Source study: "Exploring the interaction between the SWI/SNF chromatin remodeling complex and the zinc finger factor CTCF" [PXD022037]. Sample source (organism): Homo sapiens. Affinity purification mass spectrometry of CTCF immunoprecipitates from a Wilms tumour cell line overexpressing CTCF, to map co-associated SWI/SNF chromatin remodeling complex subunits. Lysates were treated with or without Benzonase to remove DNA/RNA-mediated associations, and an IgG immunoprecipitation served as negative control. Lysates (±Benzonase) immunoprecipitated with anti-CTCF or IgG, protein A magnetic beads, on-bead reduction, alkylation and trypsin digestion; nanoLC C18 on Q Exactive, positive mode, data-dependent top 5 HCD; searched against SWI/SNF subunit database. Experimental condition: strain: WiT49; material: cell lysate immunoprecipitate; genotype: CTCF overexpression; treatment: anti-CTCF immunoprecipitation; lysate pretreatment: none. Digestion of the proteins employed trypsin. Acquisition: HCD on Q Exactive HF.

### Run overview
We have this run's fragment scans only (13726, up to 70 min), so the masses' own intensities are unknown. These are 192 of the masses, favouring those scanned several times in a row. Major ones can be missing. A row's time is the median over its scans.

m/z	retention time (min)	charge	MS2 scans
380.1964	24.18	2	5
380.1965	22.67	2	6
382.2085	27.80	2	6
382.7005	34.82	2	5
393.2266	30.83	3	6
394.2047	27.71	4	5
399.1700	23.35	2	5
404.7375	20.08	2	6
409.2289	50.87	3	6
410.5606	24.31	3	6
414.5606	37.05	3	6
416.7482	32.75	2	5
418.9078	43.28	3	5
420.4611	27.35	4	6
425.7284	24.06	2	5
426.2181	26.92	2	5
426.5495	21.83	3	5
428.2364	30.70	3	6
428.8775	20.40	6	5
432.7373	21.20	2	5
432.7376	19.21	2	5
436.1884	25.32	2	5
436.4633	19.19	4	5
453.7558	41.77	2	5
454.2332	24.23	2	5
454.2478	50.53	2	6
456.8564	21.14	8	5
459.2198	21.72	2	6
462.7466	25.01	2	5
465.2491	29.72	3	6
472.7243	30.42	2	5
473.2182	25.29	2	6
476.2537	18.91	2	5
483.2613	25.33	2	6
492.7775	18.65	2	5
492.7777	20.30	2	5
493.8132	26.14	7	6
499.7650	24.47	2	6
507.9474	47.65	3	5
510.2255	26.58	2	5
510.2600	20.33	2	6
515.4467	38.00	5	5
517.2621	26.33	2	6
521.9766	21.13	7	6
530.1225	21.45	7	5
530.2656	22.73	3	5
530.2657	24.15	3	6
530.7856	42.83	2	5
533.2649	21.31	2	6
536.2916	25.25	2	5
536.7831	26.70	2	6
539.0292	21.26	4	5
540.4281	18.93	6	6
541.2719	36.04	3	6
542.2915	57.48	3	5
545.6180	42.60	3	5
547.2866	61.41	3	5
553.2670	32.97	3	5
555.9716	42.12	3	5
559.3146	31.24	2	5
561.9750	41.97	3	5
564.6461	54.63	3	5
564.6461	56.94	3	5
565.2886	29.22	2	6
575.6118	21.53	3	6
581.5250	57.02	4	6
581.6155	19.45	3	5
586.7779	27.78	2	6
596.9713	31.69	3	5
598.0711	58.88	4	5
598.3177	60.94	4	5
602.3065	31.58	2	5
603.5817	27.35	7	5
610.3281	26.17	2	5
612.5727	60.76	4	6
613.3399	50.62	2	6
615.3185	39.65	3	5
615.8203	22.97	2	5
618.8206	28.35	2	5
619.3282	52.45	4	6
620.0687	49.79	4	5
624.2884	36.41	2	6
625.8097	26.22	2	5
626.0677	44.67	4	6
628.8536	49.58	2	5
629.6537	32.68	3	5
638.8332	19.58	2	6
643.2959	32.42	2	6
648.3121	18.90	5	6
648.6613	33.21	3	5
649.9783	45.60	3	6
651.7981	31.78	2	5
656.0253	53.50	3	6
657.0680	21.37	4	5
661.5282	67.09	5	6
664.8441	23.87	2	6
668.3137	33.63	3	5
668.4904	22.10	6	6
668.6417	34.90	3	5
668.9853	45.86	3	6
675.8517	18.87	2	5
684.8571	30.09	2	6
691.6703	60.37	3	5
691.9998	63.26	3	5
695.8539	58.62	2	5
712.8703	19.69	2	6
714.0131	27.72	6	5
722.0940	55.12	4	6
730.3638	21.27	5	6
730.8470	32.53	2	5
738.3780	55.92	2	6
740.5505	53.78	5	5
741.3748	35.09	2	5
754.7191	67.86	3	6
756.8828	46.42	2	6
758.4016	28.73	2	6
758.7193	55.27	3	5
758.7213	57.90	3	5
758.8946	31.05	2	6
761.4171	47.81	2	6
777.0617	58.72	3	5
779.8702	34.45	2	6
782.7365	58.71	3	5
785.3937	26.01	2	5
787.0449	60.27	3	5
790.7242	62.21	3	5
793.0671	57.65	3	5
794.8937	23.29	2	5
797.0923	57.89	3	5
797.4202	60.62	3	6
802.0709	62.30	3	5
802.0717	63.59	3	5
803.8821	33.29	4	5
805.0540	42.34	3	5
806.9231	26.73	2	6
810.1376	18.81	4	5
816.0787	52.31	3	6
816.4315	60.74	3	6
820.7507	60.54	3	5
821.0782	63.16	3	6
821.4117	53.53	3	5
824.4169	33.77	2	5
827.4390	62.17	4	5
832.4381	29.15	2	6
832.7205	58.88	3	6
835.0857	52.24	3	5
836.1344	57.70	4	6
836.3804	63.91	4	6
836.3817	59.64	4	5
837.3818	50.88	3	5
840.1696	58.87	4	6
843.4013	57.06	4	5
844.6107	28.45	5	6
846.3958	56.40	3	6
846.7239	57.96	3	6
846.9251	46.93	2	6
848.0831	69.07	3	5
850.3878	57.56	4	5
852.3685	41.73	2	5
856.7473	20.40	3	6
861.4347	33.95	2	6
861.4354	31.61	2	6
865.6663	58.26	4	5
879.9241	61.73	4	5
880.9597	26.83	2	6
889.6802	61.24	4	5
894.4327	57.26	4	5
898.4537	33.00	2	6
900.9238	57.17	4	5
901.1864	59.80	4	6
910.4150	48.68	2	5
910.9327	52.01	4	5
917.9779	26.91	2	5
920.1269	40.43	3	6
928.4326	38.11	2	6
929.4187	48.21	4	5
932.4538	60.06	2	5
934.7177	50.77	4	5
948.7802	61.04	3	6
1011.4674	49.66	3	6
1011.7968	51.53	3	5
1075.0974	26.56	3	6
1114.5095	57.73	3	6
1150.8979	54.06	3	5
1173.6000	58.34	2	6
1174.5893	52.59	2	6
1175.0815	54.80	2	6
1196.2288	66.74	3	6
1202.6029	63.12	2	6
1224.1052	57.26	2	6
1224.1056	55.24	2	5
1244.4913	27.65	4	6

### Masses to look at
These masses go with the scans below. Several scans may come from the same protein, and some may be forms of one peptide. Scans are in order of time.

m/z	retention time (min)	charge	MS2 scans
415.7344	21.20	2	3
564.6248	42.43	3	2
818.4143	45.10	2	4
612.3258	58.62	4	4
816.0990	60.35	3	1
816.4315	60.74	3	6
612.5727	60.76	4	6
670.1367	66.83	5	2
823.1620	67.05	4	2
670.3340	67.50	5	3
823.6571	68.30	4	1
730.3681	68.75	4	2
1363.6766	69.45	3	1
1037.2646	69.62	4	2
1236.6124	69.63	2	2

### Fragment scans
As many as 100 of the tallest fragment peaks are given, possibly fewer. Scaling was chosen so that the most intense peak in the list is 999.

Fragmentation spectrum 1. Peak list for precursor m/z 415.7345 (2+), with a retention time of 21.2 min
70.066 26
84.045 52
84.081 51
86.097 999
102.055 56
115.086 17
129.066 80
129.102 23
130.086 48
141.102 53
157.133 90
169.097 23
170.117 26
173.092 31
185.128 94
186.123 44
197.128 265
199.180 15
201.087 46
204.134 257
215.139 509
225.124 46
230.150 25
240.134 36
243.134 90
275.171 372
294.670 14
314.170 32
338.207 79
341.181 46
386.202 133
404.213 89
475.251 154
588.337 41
Call: no reliable match

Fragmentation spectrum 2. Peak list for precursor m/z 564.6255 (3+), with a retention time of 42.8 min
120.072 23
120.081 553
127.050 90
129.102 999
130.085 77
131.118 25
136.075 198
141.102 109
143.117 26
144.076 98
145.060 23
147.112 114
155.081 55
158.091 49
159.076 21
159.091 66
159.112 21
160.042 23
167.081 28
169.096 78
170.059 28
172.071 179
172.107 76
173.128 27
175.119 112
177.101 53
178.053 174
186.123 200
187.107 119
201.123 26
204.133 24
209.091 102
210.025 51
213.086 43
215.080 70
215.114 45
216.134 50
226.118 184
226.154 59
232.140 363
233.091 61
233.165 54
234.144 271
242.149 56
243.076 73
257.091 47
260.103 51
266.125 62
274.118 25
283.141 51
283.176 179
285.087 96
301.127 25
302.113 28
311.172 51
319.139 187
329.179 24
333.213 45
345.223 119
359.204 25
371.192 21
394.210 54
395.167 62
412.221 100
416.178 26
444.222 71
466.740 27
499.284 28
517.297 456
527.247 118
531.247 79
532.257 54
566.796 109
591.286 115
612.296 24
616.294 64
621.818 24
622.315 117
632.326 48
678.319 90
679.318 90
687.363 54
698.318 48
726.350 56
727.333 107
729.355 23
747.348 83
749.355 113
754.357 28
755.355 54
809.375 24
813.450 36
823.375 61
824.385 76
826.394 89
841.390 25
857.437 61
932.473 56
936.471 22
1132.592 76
Call: NGFIQSLK[Carbamidomethyl]DDPSVSK
Match confidence: strong
Runners-up: n/a
Source protein: Immunoglobulin G-binding protein A (spa, P38507, Staphylococcus aureus), a common contaminant
Fragment matches: y1 = 147.112; y2 = 234.144; y3 = 333.213; y5 = 517.297; y6 = 632.326; y7 = 747.348; y8 = 932.473; y8²⁺ = 466.740; y10 = 1132.592; y10²⁺ = 566.796; y12²⁺ = 687.363; b2 = 172.071; b3 = 319.139; y1-H2O = 129.102; y1-NH3 = 130.085; y2-H2O = 216.134; y5-H2O = 499.284; y11-H2O²⁺ = 621.818; y11-NH3²⁺ = 622.315; b3-H2O = 301.127; b3-NH3 = 302.113; a2 = 144.076; internal-IQS-H2O = 311.172; internal-IQS = 329.179; internal-PSVS = 371.192; internal-K[Carbamidomethyl]DD = 416.178; imm. F = 120.081

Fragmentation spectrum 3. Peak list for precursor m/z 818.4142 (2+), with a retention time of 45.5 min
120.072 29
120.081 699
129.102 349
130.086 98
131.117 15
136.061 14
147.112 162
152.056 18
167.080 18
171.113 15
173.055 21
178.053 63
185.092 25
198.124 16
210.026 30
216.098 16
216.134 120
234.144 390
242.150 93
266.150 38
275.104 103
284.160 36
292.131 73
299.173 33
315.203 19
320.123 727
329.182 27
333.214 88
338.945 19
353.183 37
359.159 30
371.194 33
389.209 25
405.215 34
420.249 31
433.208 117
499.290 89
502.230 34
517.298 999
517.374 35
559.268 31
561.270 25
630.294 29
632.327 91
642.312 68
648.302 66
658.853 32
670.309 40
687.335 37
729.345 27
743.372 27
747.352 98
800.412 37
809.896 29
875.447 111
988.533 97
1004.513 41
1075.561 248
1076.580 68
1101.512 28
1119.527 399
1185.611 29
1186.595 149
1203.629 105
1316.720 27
Relative to scan 2, this peptide measures about 56.04 Da lighter. Shared peaks include scan 2's y1, y2, y3, y5, y6 and y7.
Call: N[Deamidated]GFIQSLKDDPSVSK
Match confidence: very strong
Runners-up: n/a
Source protein: Immunoglobulin G-binding protein A (spa, P38507, Staphylococcus aureus), a common contaminant
Fragment matches: y1 = 147.112; y2 = 234.144; y3 = 333.214; y4 = 420.249; y5 = 517.298; y6 = 632.327; y7 = 747.352; y8 = 875.447; y9 = 988.533; y10 = 1075.561; y11 = 1203.629; y12 = 1316.720; y12²⁺ = 658.853; b2 = 173.055; b3 = 320.123; b4 = 433.208; b5 = 561.270; b6 = 648.302; b9 = 1004.513; b10 = 1119.527; y1-H2O = 129.102; y1-NH3 = 130.086; y2-H2O = 216.134; y3-H2O = 315.203; y5-H2O = 499.290; y7-H2O = 729.345; y11-H2O = 1185.611; y11-NH3 = 1186.595; b6-H2O = 630.294; b7-H2O = 743.372; b10-H2O = 1101.512; a3 = 292.131; a4 = 405.215; precursor-NH3²⁺ = 809.896; internal-PS-H2O = 167.080; internal-PS = 185.092; internal-QS = 216.098; internal-IQ = 242.150; internal-PSV-H2O = 266.150; internal-PSV = 284.160; internal-IQS = 329.182; internal-KDD = 359.159; internal-PSVS = 371.194; imm. F = 120.081

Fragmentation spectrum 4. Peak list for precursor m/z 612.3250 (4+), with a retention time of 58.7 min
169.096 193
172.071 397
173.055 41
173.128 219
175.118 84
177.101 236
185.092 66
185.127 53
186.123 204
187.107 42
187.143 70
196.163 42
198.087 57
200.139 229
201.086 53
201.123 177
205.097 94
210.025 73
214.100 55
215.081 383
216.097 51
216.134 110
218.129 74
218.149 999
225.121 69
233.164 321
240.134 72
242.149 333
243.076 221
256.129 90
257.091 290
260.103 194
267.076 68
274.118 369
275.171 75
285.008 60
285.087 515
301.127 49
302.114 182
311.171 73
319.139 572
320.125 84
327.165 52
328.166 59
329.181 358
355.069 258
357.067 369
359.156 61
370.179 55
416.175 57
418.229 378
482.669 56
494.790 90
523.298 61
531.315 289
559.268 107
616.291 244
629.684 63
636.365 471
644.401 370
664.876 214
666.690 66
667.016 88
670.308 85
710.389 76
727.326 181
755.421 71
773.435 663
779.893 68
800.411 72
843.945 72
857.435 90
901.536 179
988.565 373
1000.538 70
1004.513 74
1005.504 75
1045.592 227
Call: NGFIQSLK[Carbamidomethyl]DDPSVSKEILAEAK
Match confidence: very weak
Runners-up: NGFIQSLKD[Carbamidomethyl]DPSVSKEILAEAK (very weak); NGFIQSLKDD[Carbamidomethyl]PSVSKEILAEAK (very weak)
Positional isomers that this scan does not fully resolve.
Source protein: Immunoglobulin G-binding protein A (spa, P38507, Staphylococcus aureus), a common contaminant, if the peptide is right
Fragment matches (best match): y2 = 218.149; y4 = 418.229; y5 = 531.315; y6 = 644.401; y7 = 773.435; y8 = 901.536; y9 = 988.565; y9²⁺ = 494.790; y12²⁺ = 636.365; y15²⁺ = 843.945; y17³⁺ = 629.684; b2 = 172.071; b3 = 319.139; y2-H2O = 200.139; y2-NH3 = 201.123; y3-H2O = 329.181; y7-H2O = 755.421; b3-H2O = 301.127; b3-NH3 = 302.114; internal-SV-H2O = 169.096; internal-GF-CO = 177.101; internal-PS = 185.092; internal-LA = 185.127; internal-SV = 187.107; internal-QS-H2O = 198.087; internal-AE = 201.086; internal-GF = 205.097; internal-QS = 216.097; internal-SK = 216.134; internal-IQ = 242.149; internal-K[Carbamidomethyl]DD = 416.175

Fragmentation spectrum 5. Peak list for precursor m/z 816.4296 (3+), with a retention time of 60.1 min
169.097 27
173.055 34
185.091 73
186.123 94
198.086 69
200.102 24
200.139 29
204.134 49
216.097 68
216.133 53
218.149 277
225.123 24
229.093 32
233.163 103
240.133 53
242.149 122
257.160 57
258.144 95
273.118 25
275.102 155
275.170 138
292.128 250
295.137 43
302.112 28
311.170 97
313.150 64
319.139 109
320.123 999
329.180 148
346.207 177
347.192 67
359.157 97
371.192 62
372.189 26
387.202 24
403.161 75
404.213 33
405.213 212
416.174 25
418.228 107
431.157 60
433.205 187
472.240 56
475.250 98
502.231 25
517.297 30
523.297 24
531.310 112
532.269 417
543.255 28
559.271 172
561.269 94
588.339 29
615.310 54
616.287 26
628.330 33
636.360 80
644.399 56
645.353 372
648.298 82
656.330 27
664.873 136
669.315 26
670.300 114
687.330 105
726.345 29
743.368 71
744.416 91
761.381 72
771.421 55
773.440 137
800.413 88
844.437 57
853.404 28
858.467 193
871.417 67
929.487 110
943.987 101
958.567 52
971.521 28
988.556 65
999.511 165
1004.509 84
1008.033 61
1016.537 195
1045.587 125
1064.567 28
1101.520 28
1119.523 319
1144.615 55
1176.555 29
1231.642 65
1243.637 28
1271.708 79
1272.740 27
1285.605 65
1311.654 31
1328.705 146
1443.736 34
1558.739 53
Call: NGFIQSLK[Carboxymethyl]DDPSVSKEILAEAK
Match confidence: weak
Runners-up: n/a
Source protein: Immunoglobulin G-binding protein A (spa, P38507, Staphylococcus aureus), a common contaminant, if the peptide is right
Fragment matches: y2 = 218.149; y3 = 347.192; y4 = 418.228; y5 = 531.310; y6 = 644.399; y7 = 773.440; y9 = 988.556; y12 = 1271.708; y12²⁺ = 636.360; y15²⁺ = 844.437; b3 = 319.139; b10 = 1176.555; y2-H2O = 200.139; y3-H2O = 329.180; y18-H2O²⁺ = 999.511; b3-NH3 = 302.112; b5-NH3 = 543.255; b7-NH3 = 743.368

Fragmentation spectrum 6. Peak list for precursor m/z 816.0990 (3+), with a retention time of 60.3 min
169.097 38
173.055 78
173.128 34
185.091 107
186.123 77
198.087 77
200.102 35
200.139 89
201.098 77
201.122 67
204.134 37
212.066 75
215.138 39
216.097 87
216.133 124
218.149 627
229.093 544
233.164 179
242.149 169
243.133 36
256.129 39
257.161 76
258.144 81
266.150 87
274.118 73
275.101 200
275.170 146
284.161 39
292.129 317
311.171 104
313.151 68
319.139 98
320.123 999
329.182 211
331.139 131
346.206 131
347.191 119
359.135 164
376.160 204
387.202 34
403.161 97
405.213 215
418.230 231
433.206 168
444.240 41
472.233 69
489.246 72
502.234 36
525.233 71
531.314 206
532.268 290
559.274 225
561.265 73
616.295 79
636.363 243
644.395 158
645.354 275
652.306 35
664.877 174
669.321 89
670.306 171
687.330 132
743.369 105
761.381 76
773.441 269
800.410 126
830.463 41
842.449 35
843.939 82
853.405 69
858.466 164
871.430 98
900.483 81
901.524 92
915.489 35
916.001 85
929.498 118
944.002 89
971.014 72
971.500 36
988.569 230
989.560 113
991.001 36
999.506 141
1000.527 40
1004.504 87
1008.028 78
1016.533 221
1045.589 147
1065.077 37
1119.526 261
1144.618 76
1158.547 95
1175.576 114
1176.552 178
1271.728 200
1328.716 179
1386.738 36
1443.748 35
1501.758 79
Compared with scan 2, the neutral mass is about 754.42 Da heavier. Moved by the same mass: that scan's y1 to 901.524 (y8 here), y2 to 988.569 (y9 here), y5 to 1271.728 (y12 here), y6 to 1386.738 (y13 here), y7 to 1501.758 (y14 here).
Call: [Carbamidomethyl]-NGFIQSLKDDPSVSKEILAEAK
Match confidence: weak
Runners-up: NGFIQSLK[Carbamidomethyl]DDPSVSKEILAEAK (very weak)
Positional isomers that this scan does not fully resolve.
Source protein: Immunoglobulin G-binding protein A (spa, P38507, Staphylococcus aureus), a common contaminant, if the peptide is right
Fragment matches (best match): y2 = 218.149; y3 = 347.191; y4 = 418.230; y5 = 531.314; y6 = 644.395; y7 = 773.441; y8 = 901.524; y9 = 988.569; y12 = 1271.728; y12²⁺ = 636.363; y13 = 1386.738; y14 = 1501.758; y17²⁺ = 915.489; b2 = 229.093; b3 = 376.160; b4 = 489.246; b10 = 1175.576; y2-H2O = 200.139; y2-NH3 = 201.122; y3-H2O = 329.182; y18-NH3²⁺ = 971.014; b2-NH3 = 212.066; b3-NH3 = 359.135; b10-NH3 = 1158.547; a2 = 201.098; internal-PSV-H2O = 266.150; internal-PSV = 284.161

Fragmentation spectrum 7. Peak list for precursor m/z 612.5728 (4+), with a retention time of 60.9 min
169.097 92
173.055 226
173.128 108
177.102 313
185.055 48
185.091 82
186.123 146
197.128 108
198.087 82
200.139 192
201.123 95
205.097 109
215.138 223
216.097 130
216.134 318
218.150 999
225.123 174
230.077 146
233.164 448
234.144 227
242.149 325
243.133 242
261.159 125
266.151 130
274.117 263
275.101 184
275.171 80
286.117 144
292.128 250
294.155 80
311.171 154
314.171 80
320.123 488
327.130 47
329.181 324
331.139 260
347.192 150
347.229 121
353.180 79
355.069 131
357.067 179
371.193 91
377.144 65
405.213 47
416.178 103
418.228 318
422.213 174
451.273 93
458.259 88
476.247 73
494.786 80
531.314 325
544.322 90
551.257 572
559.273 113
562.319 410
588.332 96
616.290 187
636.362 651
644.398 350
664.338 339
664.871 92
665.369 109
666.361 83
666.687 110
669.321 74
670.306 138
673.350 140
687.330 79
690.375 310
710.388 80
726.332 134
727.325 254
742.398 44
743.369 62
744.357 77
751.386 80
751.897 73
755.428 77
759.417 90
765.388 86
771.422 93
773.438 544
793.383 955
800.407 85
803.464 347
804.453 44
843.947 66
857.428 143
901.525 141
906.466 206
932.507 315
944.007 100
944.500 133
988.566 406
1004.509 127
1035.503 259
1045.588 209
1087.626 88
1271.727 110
Call: NGFIQSLK[Carboxymethyl]DDPSVSKEILAEAK
Match confidence: moderate
Runners-up: [Carboxymethyl]-NGFIQSLKDDPSVSKEILAEAK (very weak)
Positional isomers that this scan does not fully resolve.
Source protein: Immunoglobulin G-binding protein A (spa, P38507, Staphylococcus aureus), a common contaminant, if the peptide is right
Fragment matches (best match): y2 = 218.150; y3 = 347.192; y4 = 418.228; y5 = 531.314; y6 = 644.398; y7 = 773.438; y8 = 901.525; y8²⁺ = 451.273; y9 = 988.566; y9²⁺ = 494.786; y10 = 1087.626; y10²⁺ = 544.322; y12 = 1271.727; y12²⁺ = 636.362; y14²⁺ = 751.386; y17²⁺ = 944.500; y19³⁺ = 710.388; y20³⁺ = 759.417; y2-H2O = 200.139; y2-NH3 = 201.123; y3-H2O = 329.181; y7-H2O = 755.428; b7-H2O = 742.398; b7-NH3 = 743.369; internal-LAE = 314.171; internal-PSVS = 371.193; internal-SKEI = 458.259; internal-FIQS = 476.247

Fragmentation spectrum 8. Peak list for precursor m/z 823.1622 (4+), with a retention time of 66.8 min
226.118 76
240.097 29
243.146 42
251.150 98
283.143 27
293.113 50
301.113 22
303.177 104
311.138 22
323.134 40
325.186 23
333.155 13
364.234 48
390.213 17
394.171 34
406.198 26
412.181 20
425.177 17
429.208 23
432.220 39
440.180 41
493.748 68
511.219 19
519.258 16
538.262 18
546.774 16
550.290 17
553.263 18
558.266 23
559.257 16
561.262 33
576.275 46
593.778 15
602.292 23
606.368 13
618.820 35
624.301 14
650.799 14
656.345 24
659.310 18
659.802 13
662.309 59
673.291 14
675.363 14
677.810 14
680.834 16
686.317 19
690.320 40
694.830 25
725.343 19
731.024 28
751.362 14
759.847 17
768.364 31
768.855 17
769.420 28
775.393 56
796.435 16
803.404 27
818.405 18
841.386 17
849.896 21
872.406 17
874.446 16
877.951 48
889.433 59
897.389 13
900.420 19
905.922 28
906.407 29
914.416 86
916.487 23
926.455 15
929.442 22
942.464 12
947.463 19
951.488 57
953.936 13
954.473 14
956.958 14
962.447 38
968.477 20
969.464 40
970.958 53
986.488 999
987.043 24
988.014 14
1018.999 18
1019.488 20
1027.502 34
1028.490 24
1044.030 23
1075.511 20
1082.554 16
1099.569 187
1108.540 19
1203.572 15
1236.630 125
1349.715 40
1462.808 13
Call: ADNKFNKEQQNAFYEILHLPNLTEEQR
Match confidence: very strong
Runners-up: n/a
Source protein: Immunoglobulin G-binding protein A (spa, P38507, Staphylococcus aureus), a common contaminant
Fragment matches: y2 = 303.177; y3 = 432.220; y4 = 561.262; y5 = 662.309; y6 = 775.393; y7 = 889.433; y8 = 986.488; y8²⁺ = 493.748; y9 = 1099.569; y9²⁺ = 550.290; y10 = 1236.630; y10²⁺ = 618.820; y11 = 1349.715; y11²⁺ = 675.363; y12 = 1462.808; y14²⁺ = 877.951; y15²⁺ = 951.488; y17²⁺ = 1044.030; y23³⁺ = 954.473; b3 = 301.113; b4 = 429.208; b5 = 576.275; b6 = 690.320; b8 = 947.463; b9 = 1075.511; b9²⁺ = 538.262; b10 = 1203.572; b10²⁺ = 602.292; b11²⁺ = 659.310; b12²⁺ = 694.830; b13²⁺ = 768.364; b14²⁺ = 849.896; b15²⁺ = 914.416; b16²⁺ = 970.958; b17²⁺ = 1027.502; b18³⁺ = 731.024; y7-NH3 = 872.406; y8-H2O = 968.477; y8-NH3 = 969.464; y9-NH3 = 1082.554; b4-NH3 = 412.181; b5-H2O = 558.266; b6-NH3 = 673.291; b8-H2O = 929.442; b10-NH3²⁺ = 593.778; b11-NH3²⁺ = 650.799; b12-NH3²⁺ = 686.317; b13-NH3²⁺ = 759.847; b14-NH3²⁺ = 841.386; b16-NH3²⁺ = 962.447; internal-NK = 243.146; internal-LH = 251.150; internal-FY-CO = 283.143; internal-YE = 293.113; internal-FY = 311.138; internal-LPN = 325.186; internal-NAF = 333.155; internal-ILH = 364.234; internal-NKF = 390.213; internal-YEI = 406.198; internal-FYE = 440.180; internal-AFYE = 511.219; internal-FNKE = 519.258; internal-FYEI = 553.263

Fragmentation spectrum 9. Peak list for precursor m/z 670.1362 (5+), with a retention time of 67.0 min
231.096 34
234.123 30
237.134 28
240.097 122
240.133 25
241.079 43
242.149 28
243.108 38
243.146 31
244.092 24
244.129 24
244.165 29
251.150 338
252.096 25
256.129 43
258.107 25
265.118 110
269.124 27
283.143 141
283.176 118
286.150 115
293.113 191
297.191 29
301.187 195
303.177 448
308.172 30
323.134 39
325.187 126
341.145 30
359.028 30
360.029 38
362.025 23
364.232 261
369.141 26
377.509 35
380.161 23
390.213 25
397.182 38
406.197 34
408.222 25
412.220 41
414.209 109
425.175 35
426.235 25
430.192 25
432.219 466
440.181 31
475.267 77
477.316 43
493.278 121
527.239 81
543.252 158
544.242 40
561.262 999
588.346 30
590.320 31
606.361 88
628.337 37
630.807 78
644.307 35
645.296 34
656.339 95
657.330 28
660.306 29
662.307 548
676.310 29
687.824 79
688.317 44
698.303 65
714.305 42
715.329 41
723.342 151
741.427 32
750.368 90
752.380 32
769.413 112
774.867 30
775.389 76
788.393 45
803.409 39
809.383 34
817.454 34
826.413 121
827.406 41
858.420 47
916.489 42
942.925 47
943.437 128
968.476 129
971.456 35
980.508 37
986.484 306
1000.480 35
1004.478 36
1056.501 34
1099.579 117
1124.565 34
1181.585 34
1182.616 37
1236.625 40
Relative to scan 8, this peptide measures about 57.02 Da heavier. Shared peaks include that scan's y2, y3, y4, y5, y6, y8, y9 and y10. Moved by the same mass, divided by the ion's charge: that scan's b8 to 1004.478, b10²⁺ to 630.807, b11²⁺ to 687.824, b12²⁺ to 723.342, b15²⁺ to 942.925.
Call: [Carbamidomethyl]-ADNKFNKEQQNAFYEILHLPNLTEEQR
Match confidence: weak
Runners-up: AD[Carbamidomethyl]NKFNKEQQNAFYEILHLPNLTEEQR (very weak)
Positional isomers that this scan does not fully resolve.
Source protein: Immunoglobulin G-binding protein A (spa, P38507, Staphylococcus aureus), a common contaminant, if the peptide is right
Fragment matches (best match): y2 = 303.177; y3 = 432.219; y4 = 561.262; y5 = 662.307; y6 = 775.389; y8 = 986.484; y9 = 1099.579; y10 = 1236.625; b2 = 244.092; b8 = 1004.478; b10²⁺ = 630.807; b11²⁺ = 687.824; b12²⁺ = 723.342; b15²⁺ = 942.925; y2-NH3 = 286.150; y3-H2O = 414.209; y4-H2O = 543.252; y4-NH3 = 544.242; y5-H2O = 644.307; y8-H2O = 968.476; b7-NH3 = 858.420; internal-TE = 231.096; internal-EQ-H2O = 240.097; internal-QN = 243.108; internal-NK = 243.146; internal-LH = 251.150; internal-EQ = 258.107; internal-YE-CO = 265.118; internal-YE = 293.113; internal-LPN = 325.187; internal-ILH = 364.232; internal-NKF = 390.213; internal-YEI = 406.197; internal-PNLT = 426.235; internal-FYE = 440.181; internal-ILHL = 477.316; internal-EILH = 493.278

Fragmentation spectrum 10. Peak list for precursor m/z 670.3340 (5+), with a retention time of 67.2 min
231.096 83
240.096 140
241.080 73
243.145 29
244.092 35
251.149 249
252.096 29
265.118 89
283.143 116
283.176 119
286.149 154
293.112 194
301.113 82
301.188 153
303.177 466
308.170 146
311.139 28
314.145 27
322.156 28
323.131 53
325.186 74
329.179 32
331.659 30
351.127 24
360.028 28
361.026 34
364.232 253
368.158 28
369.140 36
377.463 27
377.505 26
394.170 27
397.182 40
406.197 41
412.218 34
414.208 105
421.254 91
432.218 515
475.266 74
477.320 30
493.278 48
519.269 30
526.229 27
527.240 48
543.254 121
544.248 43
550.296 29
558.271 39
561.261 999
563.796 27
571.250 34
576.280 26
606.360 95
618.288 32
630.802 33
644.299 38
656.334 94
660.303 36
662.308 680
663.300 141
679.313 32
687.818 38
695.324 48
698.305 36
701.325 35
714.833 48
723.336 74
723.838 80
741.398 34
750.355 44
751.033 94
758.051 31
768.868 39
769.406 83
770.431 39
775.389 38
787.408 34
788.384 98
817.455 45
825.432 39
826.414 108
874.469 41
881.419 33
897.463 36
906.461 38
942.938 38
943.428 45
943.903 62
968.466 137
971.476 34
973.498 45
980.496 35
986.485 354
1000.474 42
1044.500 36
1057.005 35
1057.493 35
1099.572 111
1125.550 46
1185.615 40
Call: ADNKFNK[Carboxymethyl]EQQNAFYEILHLPNLTEEQR
Match confidence: very weak
Runners-up: n/a
Source protein: Immunoglobulin G-binding protein A (spa, P38507, Staphylococcus aureus), a common contaminant, if the peptide is right
Fragment matches: y2 = 303.177; y3 = 432.218; y4 = 561.261; y5 = 662.308; y5²⁺ = 331.659; y6 = 775.389; y8 = 986.485; y9 = 1099.572; y9²⁺ = 550.296; b3 = 301.113; b5 = 576.280; b12²⁺ = 723.838; b15²⁺ = 943.428; b18³⁺ = 750.355; y2-NH3 = 286.149; y3-H2O = 414.208; y4-H2O = 543.254; y5-H2O = 644.299; y8-H2O = 968.466; y13-H2O²⁺ = 787.408; b5-H2O = 558.271; b11-H2O²⁺ = 679.313; b12-H2O²⁺ = 714.833; internal-TE = 231.096; internal-NK = 243.145; internal-LH = 251.149; internal-YE-CO = 265.118; internal-FY-CO = 283.143; internal-YE = 293.112; internal-FY = 311.139; internal-QNA = 314.145; internal-LPN = 325.186; internal-NLT = 329.179; internal-ILH = 364.232; internal-YEI = 406.197; internal-ILHL = 477.320; internal-EILH = 493.278

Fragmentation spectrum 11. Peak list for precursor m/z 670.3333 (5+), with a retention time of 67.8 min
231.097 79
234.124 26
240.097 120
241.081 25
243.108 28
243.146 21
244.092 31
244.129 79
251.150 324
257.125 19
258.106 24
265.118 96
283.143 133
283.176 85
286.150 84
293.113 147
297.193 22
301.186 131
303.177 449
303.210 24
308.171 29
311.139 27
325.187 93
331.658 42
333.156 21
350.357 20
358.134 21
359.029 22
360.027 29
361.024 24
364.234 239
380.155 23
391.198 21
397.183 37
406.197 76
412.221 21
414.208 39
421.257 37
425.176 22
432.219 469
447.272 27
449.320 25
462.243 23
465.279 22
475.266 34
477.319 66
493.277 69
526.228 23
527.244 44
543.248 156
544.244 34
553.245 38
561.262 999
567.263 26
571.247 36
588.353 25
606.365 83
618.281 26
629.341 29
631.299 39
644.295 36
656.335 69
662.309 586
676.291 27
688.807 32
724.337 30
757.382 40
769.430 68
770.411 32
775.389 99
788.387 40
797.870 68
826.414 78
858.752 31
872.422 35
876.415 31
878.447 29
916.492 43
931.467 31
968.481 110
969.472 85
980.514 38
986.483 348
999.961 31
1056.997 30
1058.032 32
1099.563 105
Call: ADNK[Carboxymethyl]FNKEQQNAFYEILHLPNLTEEQR
Match confidence: very weak
Runners-up: ADNKFNK[Carboxymethyl]EQQNAFYEILHLPNLTEEQR (very weak)
Positional isomers that this scan does not fully resolve.
Source protein: Immunoglobulin G-binding protein A (spa, P38507, Staphylococcus aureus), a common contaminant, if the peptide is right
Fragment matches (best match): y2 = 303.177; y3 = 432.219; y4 = 561.262; y5 = 662.309; y5²⁺ = 331.658; y6 = 775.389; y8 = 986.483; y9 = 1099.563; b7 = 876.415; b9²⁺ = 567.263; b16²⁺ = 999.961; y2-NH3 = 286.150; y3-H2O = 414.208; y4-H2O = 543.248; y5-H2O = 644.295; y6-H2O = 757.382; y8-H2O = 968.481; internal-TE = 231.097; internal-EQ-H2O = 240.097; internal-QN = 243.108; internal-NK = 243.146; internal-LH = 251.150; internal-QQ = 257.125; internal-EQ = 258.106; internal-YE-CO = 265.118; internal-FY-CO = 283.143; internal-YE = 293.113; internal-FY = 311.139; internal-LPN = 325.187; internal-NAF = 333.156; internal-ILH = 364.234; internal-YEI = 406.197; internal-HLPN = 462.243; internal-ILHL = 477.319; internal-EILH = 493.277

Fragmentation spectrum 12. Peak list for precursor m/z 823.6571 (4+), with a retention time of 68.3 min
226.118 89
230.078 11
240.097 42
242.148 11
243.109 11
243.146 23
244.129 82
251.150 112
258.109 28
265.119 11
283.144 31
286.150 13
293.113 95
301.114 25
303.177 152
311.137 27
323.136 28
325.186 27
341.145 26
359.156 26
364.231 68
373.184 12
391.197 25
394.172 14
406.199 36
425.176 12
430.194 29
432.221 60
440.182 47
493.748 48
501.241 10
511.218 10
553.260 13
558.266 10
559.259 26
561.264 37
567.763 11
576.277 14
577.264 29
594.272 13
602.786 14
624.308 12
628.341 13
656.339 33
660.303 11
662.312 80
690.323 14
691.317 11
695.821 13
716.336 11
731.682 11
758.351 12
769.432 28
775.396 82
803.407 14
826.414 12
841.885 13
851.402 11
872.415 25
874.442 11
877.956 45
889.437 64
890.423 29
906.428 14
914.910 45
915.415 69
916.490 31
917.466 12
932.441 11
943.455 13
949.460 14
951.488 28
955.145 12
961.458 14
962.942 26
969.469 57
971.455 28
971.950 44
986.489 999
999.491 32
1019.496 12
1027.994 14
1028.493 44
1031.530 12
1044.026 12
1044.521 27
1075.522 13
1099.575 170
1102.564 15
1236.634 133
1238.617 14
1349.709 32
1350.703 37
Call: ADNKFNKEQQN[Deamidated]AFYEILHLPNLTEEQR as its M+1 isotope
Match confidence: weak
Runners-up: ADNKFNKEQQ[Deamidated]N[Deamidated]AFYEILHLPNLTEEQR (very weak); ADN[Deamidated]KFNKEQQNAFYEILHLPNLTEEQR as its M+1 isotope (very weak)
Source protein: Immunoglobulin G-binding protein A (spa, P38507, Staphylococcus aureus), a common contaminant, if the peptide is right
Fragment matches (best match): y2 = 303.177; y3 = 432.221; y4 = 561.264; y5 = 662.312; y6 = 775.396; y7 = 889.437; y8 = 986.489; y8²⁺ = 493.748; y9 = 1099.575; y10 = 1236.634; y11 = 1349.709; y14²⁺ = 877.956; y15²⁺ = 951.488; y17²⁺ = 1044.521; b3 = 301.114; b5 = 576.277; b6 = 690.323; b9 = 1075.522; b15²⁺ = 914.910; b16²⁺ = 971.455; b17²⁺ = 1027.994; y2-NH3 = 286.150; y7-NH3 = 872.415; y8-NH3 = 969.469; b5-H2O = 558.266; b16-NH3²⁺ = 962.942; internal-DN = 230.078; internal-EQ-H2O = 240.097; internal-NK = 243.146; internal-LH = 251.150; internal-EQ = 258.109; internal-YE-CO = 265.119; internal-FY-CO = 283.144; internal-YE = 293.113; internal-FY = 311.137; internal-LPN = 325.186; internal-ILH = 364.231; internal-YEI = 406.199; internal-FYE = 440.182; internal-AFYE = 511.218; b15²⁺ 13C = 915.415; b16²⁺ 13C = 971.950; b17²⁺ 13C = 1028.493; y11 13C = 1350.703

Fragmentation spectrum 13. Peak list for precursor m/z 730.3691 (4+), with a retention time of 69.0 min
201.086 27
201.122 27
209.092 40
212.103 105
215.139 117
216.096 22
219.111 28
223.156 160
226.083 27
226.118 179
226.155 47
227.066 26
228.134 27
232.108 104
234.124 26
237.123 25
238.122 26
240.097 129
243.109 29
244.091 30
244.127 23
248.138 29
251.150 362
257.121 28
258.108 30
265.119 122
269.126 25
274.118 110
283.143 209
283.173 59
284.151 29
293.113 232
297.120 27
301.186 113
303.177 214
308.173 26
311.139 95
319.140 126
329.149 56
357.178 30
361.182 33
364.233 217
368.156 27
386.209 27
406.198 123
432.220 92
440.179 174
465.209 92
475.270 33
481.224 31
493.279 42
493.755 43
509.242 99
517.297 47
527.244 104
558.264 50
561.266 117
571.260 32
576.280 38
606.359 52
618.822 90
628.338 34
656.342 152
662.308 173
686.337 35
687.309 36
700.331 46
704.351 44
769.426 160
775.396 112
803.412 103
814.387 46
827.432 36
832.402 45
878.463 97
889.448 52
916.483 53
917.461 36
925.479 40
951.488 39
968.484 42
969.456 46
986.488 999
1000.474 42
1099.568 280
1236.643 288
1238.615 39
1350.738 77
Against scan 8, the neutral mass is about 371.17 Da lighter. Recurring here: scan 8's y6, y7, y8, y8²⁺, y9, y10, y10²⁺ and y15²⁺. Shifted by that mass, divided by the ion's charge: scan 8's b6 to 319.140 (b2 here), b8 to 576.280 (b4 here), b10 to 832.402 (b6 here), b12²⁺ to 509.242 (b8²⁺ here).
Call: [Carbamidomethyl]-FNKEQQNAFYEILHLPNLTEEQR
Match confidence: moderate
Runners-up: n/a
Source protein: Immunoglobulin G-binding protein A (spa, P38507, Staphylococcus aureus), a common contaminant, if the peptide is right
Fragment matches: y2 = 303.177; y3 = 432.220; y4 = 561.266; y5 = 662.308; y6 = 775.396; y7 = 889.448; y8 = 986.488; y8²⁺ = 493.755; y9 = 1099.568; y10 = 1236.643; y10²⁺ = 618.822; y15²⁺ = 951.488; b2 = 319.140; b4 = 576.280; b6 = 832.402; b8²⁺ = 509.242; y8-H2O = 968.484; y8-NH3 = 969.456; b4-H2O = 558.264; b5-H2O = 686.337; b5-NH3 = 687.309; b6-H2O = 814.387; b7-NH3²⁺ = 465.209; internal-PN = 212.103; internal-LT = 215.139; internal-LH-CO = 223.156; internal-NL = 228.134; internal-EQ-H2O = 240.097; internal-QN = 243.109; internal-LH = 251.150; internal-EQ = 258.108; internal-YE-CO = 265.119; internal-FY-CO = 283.143; internal-YE = 293.113; internal-FY = 311.139; internal-ILH = 364.233; internal-YEI = 406.198; internal-EILH = 493.279

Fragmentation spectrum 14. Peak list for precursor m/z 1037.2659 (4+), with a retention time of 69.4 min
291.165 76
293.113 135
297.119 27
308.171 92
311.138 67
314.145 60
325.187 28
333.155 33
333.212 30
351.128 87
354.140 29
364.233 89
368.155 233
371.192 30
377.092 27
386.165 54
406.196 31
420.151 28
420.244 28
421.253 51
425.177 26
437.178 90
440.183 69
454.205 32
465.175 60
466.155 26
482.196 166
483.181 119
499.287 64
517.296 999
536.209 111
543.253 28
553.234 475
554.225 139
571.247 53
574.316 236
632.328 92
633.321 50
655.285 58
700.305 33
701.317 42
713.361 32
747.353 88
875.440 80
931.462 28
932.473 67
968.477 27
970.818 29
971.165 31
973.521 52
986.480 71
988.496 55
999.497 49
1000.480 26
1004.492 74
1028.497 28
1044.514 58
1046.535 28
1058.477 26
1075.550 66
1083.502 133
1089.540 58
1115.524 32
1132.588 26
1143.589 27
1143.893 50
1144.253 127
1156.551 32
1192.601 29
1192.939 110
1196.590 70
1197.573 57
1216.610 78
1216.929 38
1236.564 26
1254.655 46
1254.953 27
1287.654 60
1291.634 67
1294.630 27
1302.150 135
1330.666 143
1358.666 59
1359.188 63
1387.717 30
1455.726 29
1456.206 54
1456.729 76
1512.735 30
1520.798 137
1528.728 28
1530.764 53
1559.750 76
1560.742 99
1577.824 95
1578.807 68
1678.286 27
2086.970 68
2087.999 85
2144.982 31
Call: unassigned

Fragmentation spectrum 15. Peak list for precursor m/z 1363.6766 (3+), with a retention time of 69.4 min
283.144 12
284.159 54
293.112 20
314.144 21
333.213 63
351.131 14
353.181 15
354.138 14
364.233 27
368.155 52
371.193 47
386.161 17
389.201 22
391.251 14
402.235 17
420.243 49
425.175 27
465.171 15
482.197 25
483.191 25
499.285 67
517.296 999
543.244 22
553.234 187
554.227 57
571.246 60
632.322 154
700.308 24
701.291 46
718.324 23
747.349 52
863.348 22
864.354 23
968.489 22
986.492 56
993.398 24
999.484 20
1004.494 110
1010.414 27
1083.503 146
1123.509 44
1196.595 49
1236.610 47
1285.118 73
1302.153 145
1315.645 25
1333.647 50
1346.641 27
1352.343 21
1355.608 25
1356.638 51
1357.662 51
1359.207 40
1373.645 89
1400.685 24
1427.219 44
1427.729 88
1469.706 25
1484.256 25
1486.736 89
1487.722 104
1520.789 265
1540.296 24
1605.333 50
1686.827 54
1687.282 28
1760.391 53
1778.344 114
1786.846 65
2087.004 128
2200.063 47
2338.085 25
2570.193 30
Against scan 3, this peptide measures about 2453.19 Da heavier. Recurring here: scan 3's y3, y4, y5, y6 and y7.
Call: EQQNAFYEILHLPNLTEEQRN[Deamidated]GFIQSLKDDPSVSK
Match confidence: strong
Runners-up: n/a
Source protein: Immunoglobulin G-binding protein A (spa, P38507, Staphylococcus aureus), a common contaminant
Fragment matches: y3 = 333.213; y4 = 420.243; y5 = 517.296; y6 = 632.322; y7 = 747.349; y14 = 1520.789; y21²⁺ = 1196.595; y23²⁺ = 1302.153; y25²⁺ = 1427.219; y27²⁺ = 1540.296; b3 = 386.161; b5 = 571.246; b6 = 718.324; b8 = 1010.414; b9 = 1123.509; b11 = 1373.645; b12 = 1486.736; b21²⁺ = 1285.118; b30²⁺ = 1786.846; y4-H2O = 402.235; y5-H2O = 499.285; b3-H2O = 368.155; b4-H2O = 482.197; b4-NH3 = 483.191; b5-H2O = 553.234; b5-NH3 = 554.227; b6-H2O = 700.308; b6-NH3 = 701.291; b7-NH3 = 864.354; b8-NH3 = 993.398; b11-NH3 = 1356.638; b12-NH3 = 1469.706; b30-NH3²⁺ = 1778.344; precursor-H2O³⁺ = 1357.662; internal-PSV = 284.159; internal-YE = 293.112; internal-QNA = 314.144; internal-ILH = 364.233; internal-PSVS = 371.193; y25²⁺ 13C = 1427.729

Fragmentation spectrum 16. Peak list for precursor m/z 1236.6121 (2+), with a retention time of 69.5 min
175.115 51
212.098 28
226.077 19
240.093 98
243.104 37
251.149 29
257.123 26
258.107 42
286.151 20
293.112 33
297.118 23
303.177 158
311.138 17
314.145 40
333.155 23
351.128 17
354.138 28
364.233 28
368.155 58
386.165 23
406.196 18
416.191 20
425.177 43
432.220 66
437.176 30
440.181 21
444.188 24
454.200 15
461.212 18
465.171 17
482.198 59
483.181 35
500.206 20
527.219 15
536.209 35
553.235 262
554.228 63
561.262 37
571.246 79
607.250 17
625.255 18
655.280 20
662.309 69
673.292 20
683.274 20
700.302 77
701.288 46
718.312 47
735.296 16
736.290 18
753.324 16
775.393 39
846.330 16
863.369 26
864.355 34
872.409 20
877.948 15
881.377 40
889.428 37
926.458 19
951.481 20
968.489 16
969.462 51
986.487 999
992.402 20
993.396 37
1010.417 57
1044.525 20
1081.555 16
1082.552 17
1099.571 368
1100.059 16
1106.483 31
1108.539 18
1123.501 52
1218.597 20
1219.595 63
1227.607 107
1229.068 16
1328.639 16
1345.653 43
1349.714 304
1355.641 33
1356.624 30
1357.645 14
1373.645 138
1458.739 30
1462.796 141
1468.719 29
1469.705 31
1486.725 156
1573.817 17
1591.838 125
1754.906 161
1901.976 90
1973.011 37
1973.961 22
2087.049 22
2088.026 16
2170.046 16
Compared with scan 8, the neutral mass is about 817.41 Da lighter. Recurring here: that scan's y6, y7, y8, y9, y11, y12, y14²⁺ and y15²⁺. Shifted by that mass: scan 8's b9 to 258.107 (b2 here), b10 to 386.165 (b3 here).
Call: EQQNAFYEILHLPNLTEEQR
Match confidence: very strong
Runners-up: n/a
Source protein: Immunoglobulin G-binding protein A (spa, P38507, Staphylococcus aureus), a common contaminant
Fragment matches: y2 = 303.177; y3 = 432.220; y4 = 561.262; y5 = 662.309; y6 = 775.393; y7 = 889.428; y8 = 986.487; y9 = 1099.571; y11 = 1349.714; y12 = 1462.796; y13 = 1591.838; y14 = 1754.906; y14²⁺ = 877.948; y15 = 1901.976; y15²⁺ = 951.481; y16 = 1973.011; y17 = 2087.049; b2 = 258.107; b3 = 386.165; b4 = 500.206; b5 = 571.246; b6 = 718.312; b7 = 881.377; b8 = 1010.417; b9 = 1123.501; b11 = 1373.645; b12 = 1486.725; b18 = 2170.046; y2-NH3 = 286.151; y7-NH3 = 872.409; y8-NH3 = 969.462; y9-H2O = 1081.555; y9-NH3 = 1082.552; y10-NH3 = 1219.595; y13-H2O = 1573.817; b3-H2O = 368.155; b4-H2O = 482.198; b4-NH3 = 483.181; b5-H2O = 553.235; b6-H2O = 700.302; b6-NH3 = 701.288; b7-H2O = 863.369; b7-NH3 = 864.355; b8-H2O = 992.402; b8-NH3 = 993.396; b9-NH3 = 1106.483; b11-H2O = 1355.641; b11-NH3 = 1356.624; b12-H2O = 1468.719; b12-NH3 = 1469.705; a11 = 1345.653; a12 = 1458.739; precursor-H2O²⁺ = 1227.607; internal-LH = 251.149; internal-QQ = 257.123; internal-YE = 293.112; internal-FY = 311.138; internal-QNA = 314.145; internal-NAF = 333.155; internal-ILH = 364.233; internal-YEI = 406.196; internal-FYE = 440.181; internal-QNAF = 461.212

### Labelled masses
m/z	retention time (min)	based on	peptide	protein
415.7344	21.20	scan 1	unlabelled	-
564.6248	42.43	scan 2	NGFIQSLK[Carbamidomethyl]DDPSVSK	spa of Staphylococcus aureus, a contaminant
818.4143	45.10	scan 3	N[Deamidated]GFIQSLKDDPSVSK	spa of Staphylococcus aureus, a contaminant
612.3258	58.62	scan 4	NGFIQSLK[Carbamidomethyl]DDPSVSKEILAEAK (only a guess)	spa of Staphylococcus aureus, a contaminant, if the peptide is right
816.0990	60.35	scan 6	[Carbamidomethyl]-NGFIQSLKDDPSVSKEILAEAK (uncertain)	spa of Staphylococcus aureus, a contaminant, if the peptide is right
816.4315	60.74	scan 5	NGFIQSLK[Carboxymethyl]DDPSVSKEILAEAK (only a guess)	spa of Staphylococcus aureus, a contaminant, if the peptide is right
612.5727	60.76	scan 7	NGFIQSLK[Carboxymethyl]DDPSVSKEILAEAK (uncertain)	spa of Staphylococcus aureus, a contaminant, if the peptide is right
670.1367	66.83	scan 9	[Carbamidomethyl]-ADNKFNKEQQNAFYEILHLPNLTEEQR (uncertain)	spa of Staphylococcus aureus, a contaminant, if the peptide is right
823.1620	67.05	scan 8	ADNKFNKEQQNAFYEILHLPNLTEEQR	spa of Staphylococcus aureus, a contaminant
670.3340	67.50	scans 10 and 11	ADNKFNK[Carboxymethyl]EQQNAFYEILHLPNLTEEQR (only a guess)	spa of Staphylococcus aureus, a contaminant, if the peptide is right
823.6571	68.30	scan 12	ADNKFNKEQQN[Deamidated]AFYEILHLPNLTEEQR as its M+1 isotope (uncertain)	spa of Staphylococcus aureus, a contaminant, if the peptide is right
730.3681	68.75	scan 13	[Carbamidomethyl]-FNKEQQNAFYEILHLPNLTEEQR (uncertain)	spa of Staphylococcus aureus, a contaminant, if the peptide is right
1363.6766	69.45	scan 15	EQQNAFYEILHLPNLTEEQRN[Deamidated]GFIQSLKDDPSVSK	spa of Staphylococcus aureus, a contaminant
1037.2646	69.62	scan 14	unlabelled	-
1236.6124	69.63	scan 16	EQQNAFYEILHLPNLTEEQR	spa of Staphylococcus aureus, a contaminant

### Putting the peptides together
- Scans 2, 3, 8, 15 and 16: 4 peptides of Immunoglobulin G-binding protein A (spa, P38507, Staphylococcus aureus), a common contaminant. These scans cover residues 270-311 of its 508 residues. Scans 4, 5, 6, 7, 9, 10, 11, 12 and 13 may belong here too.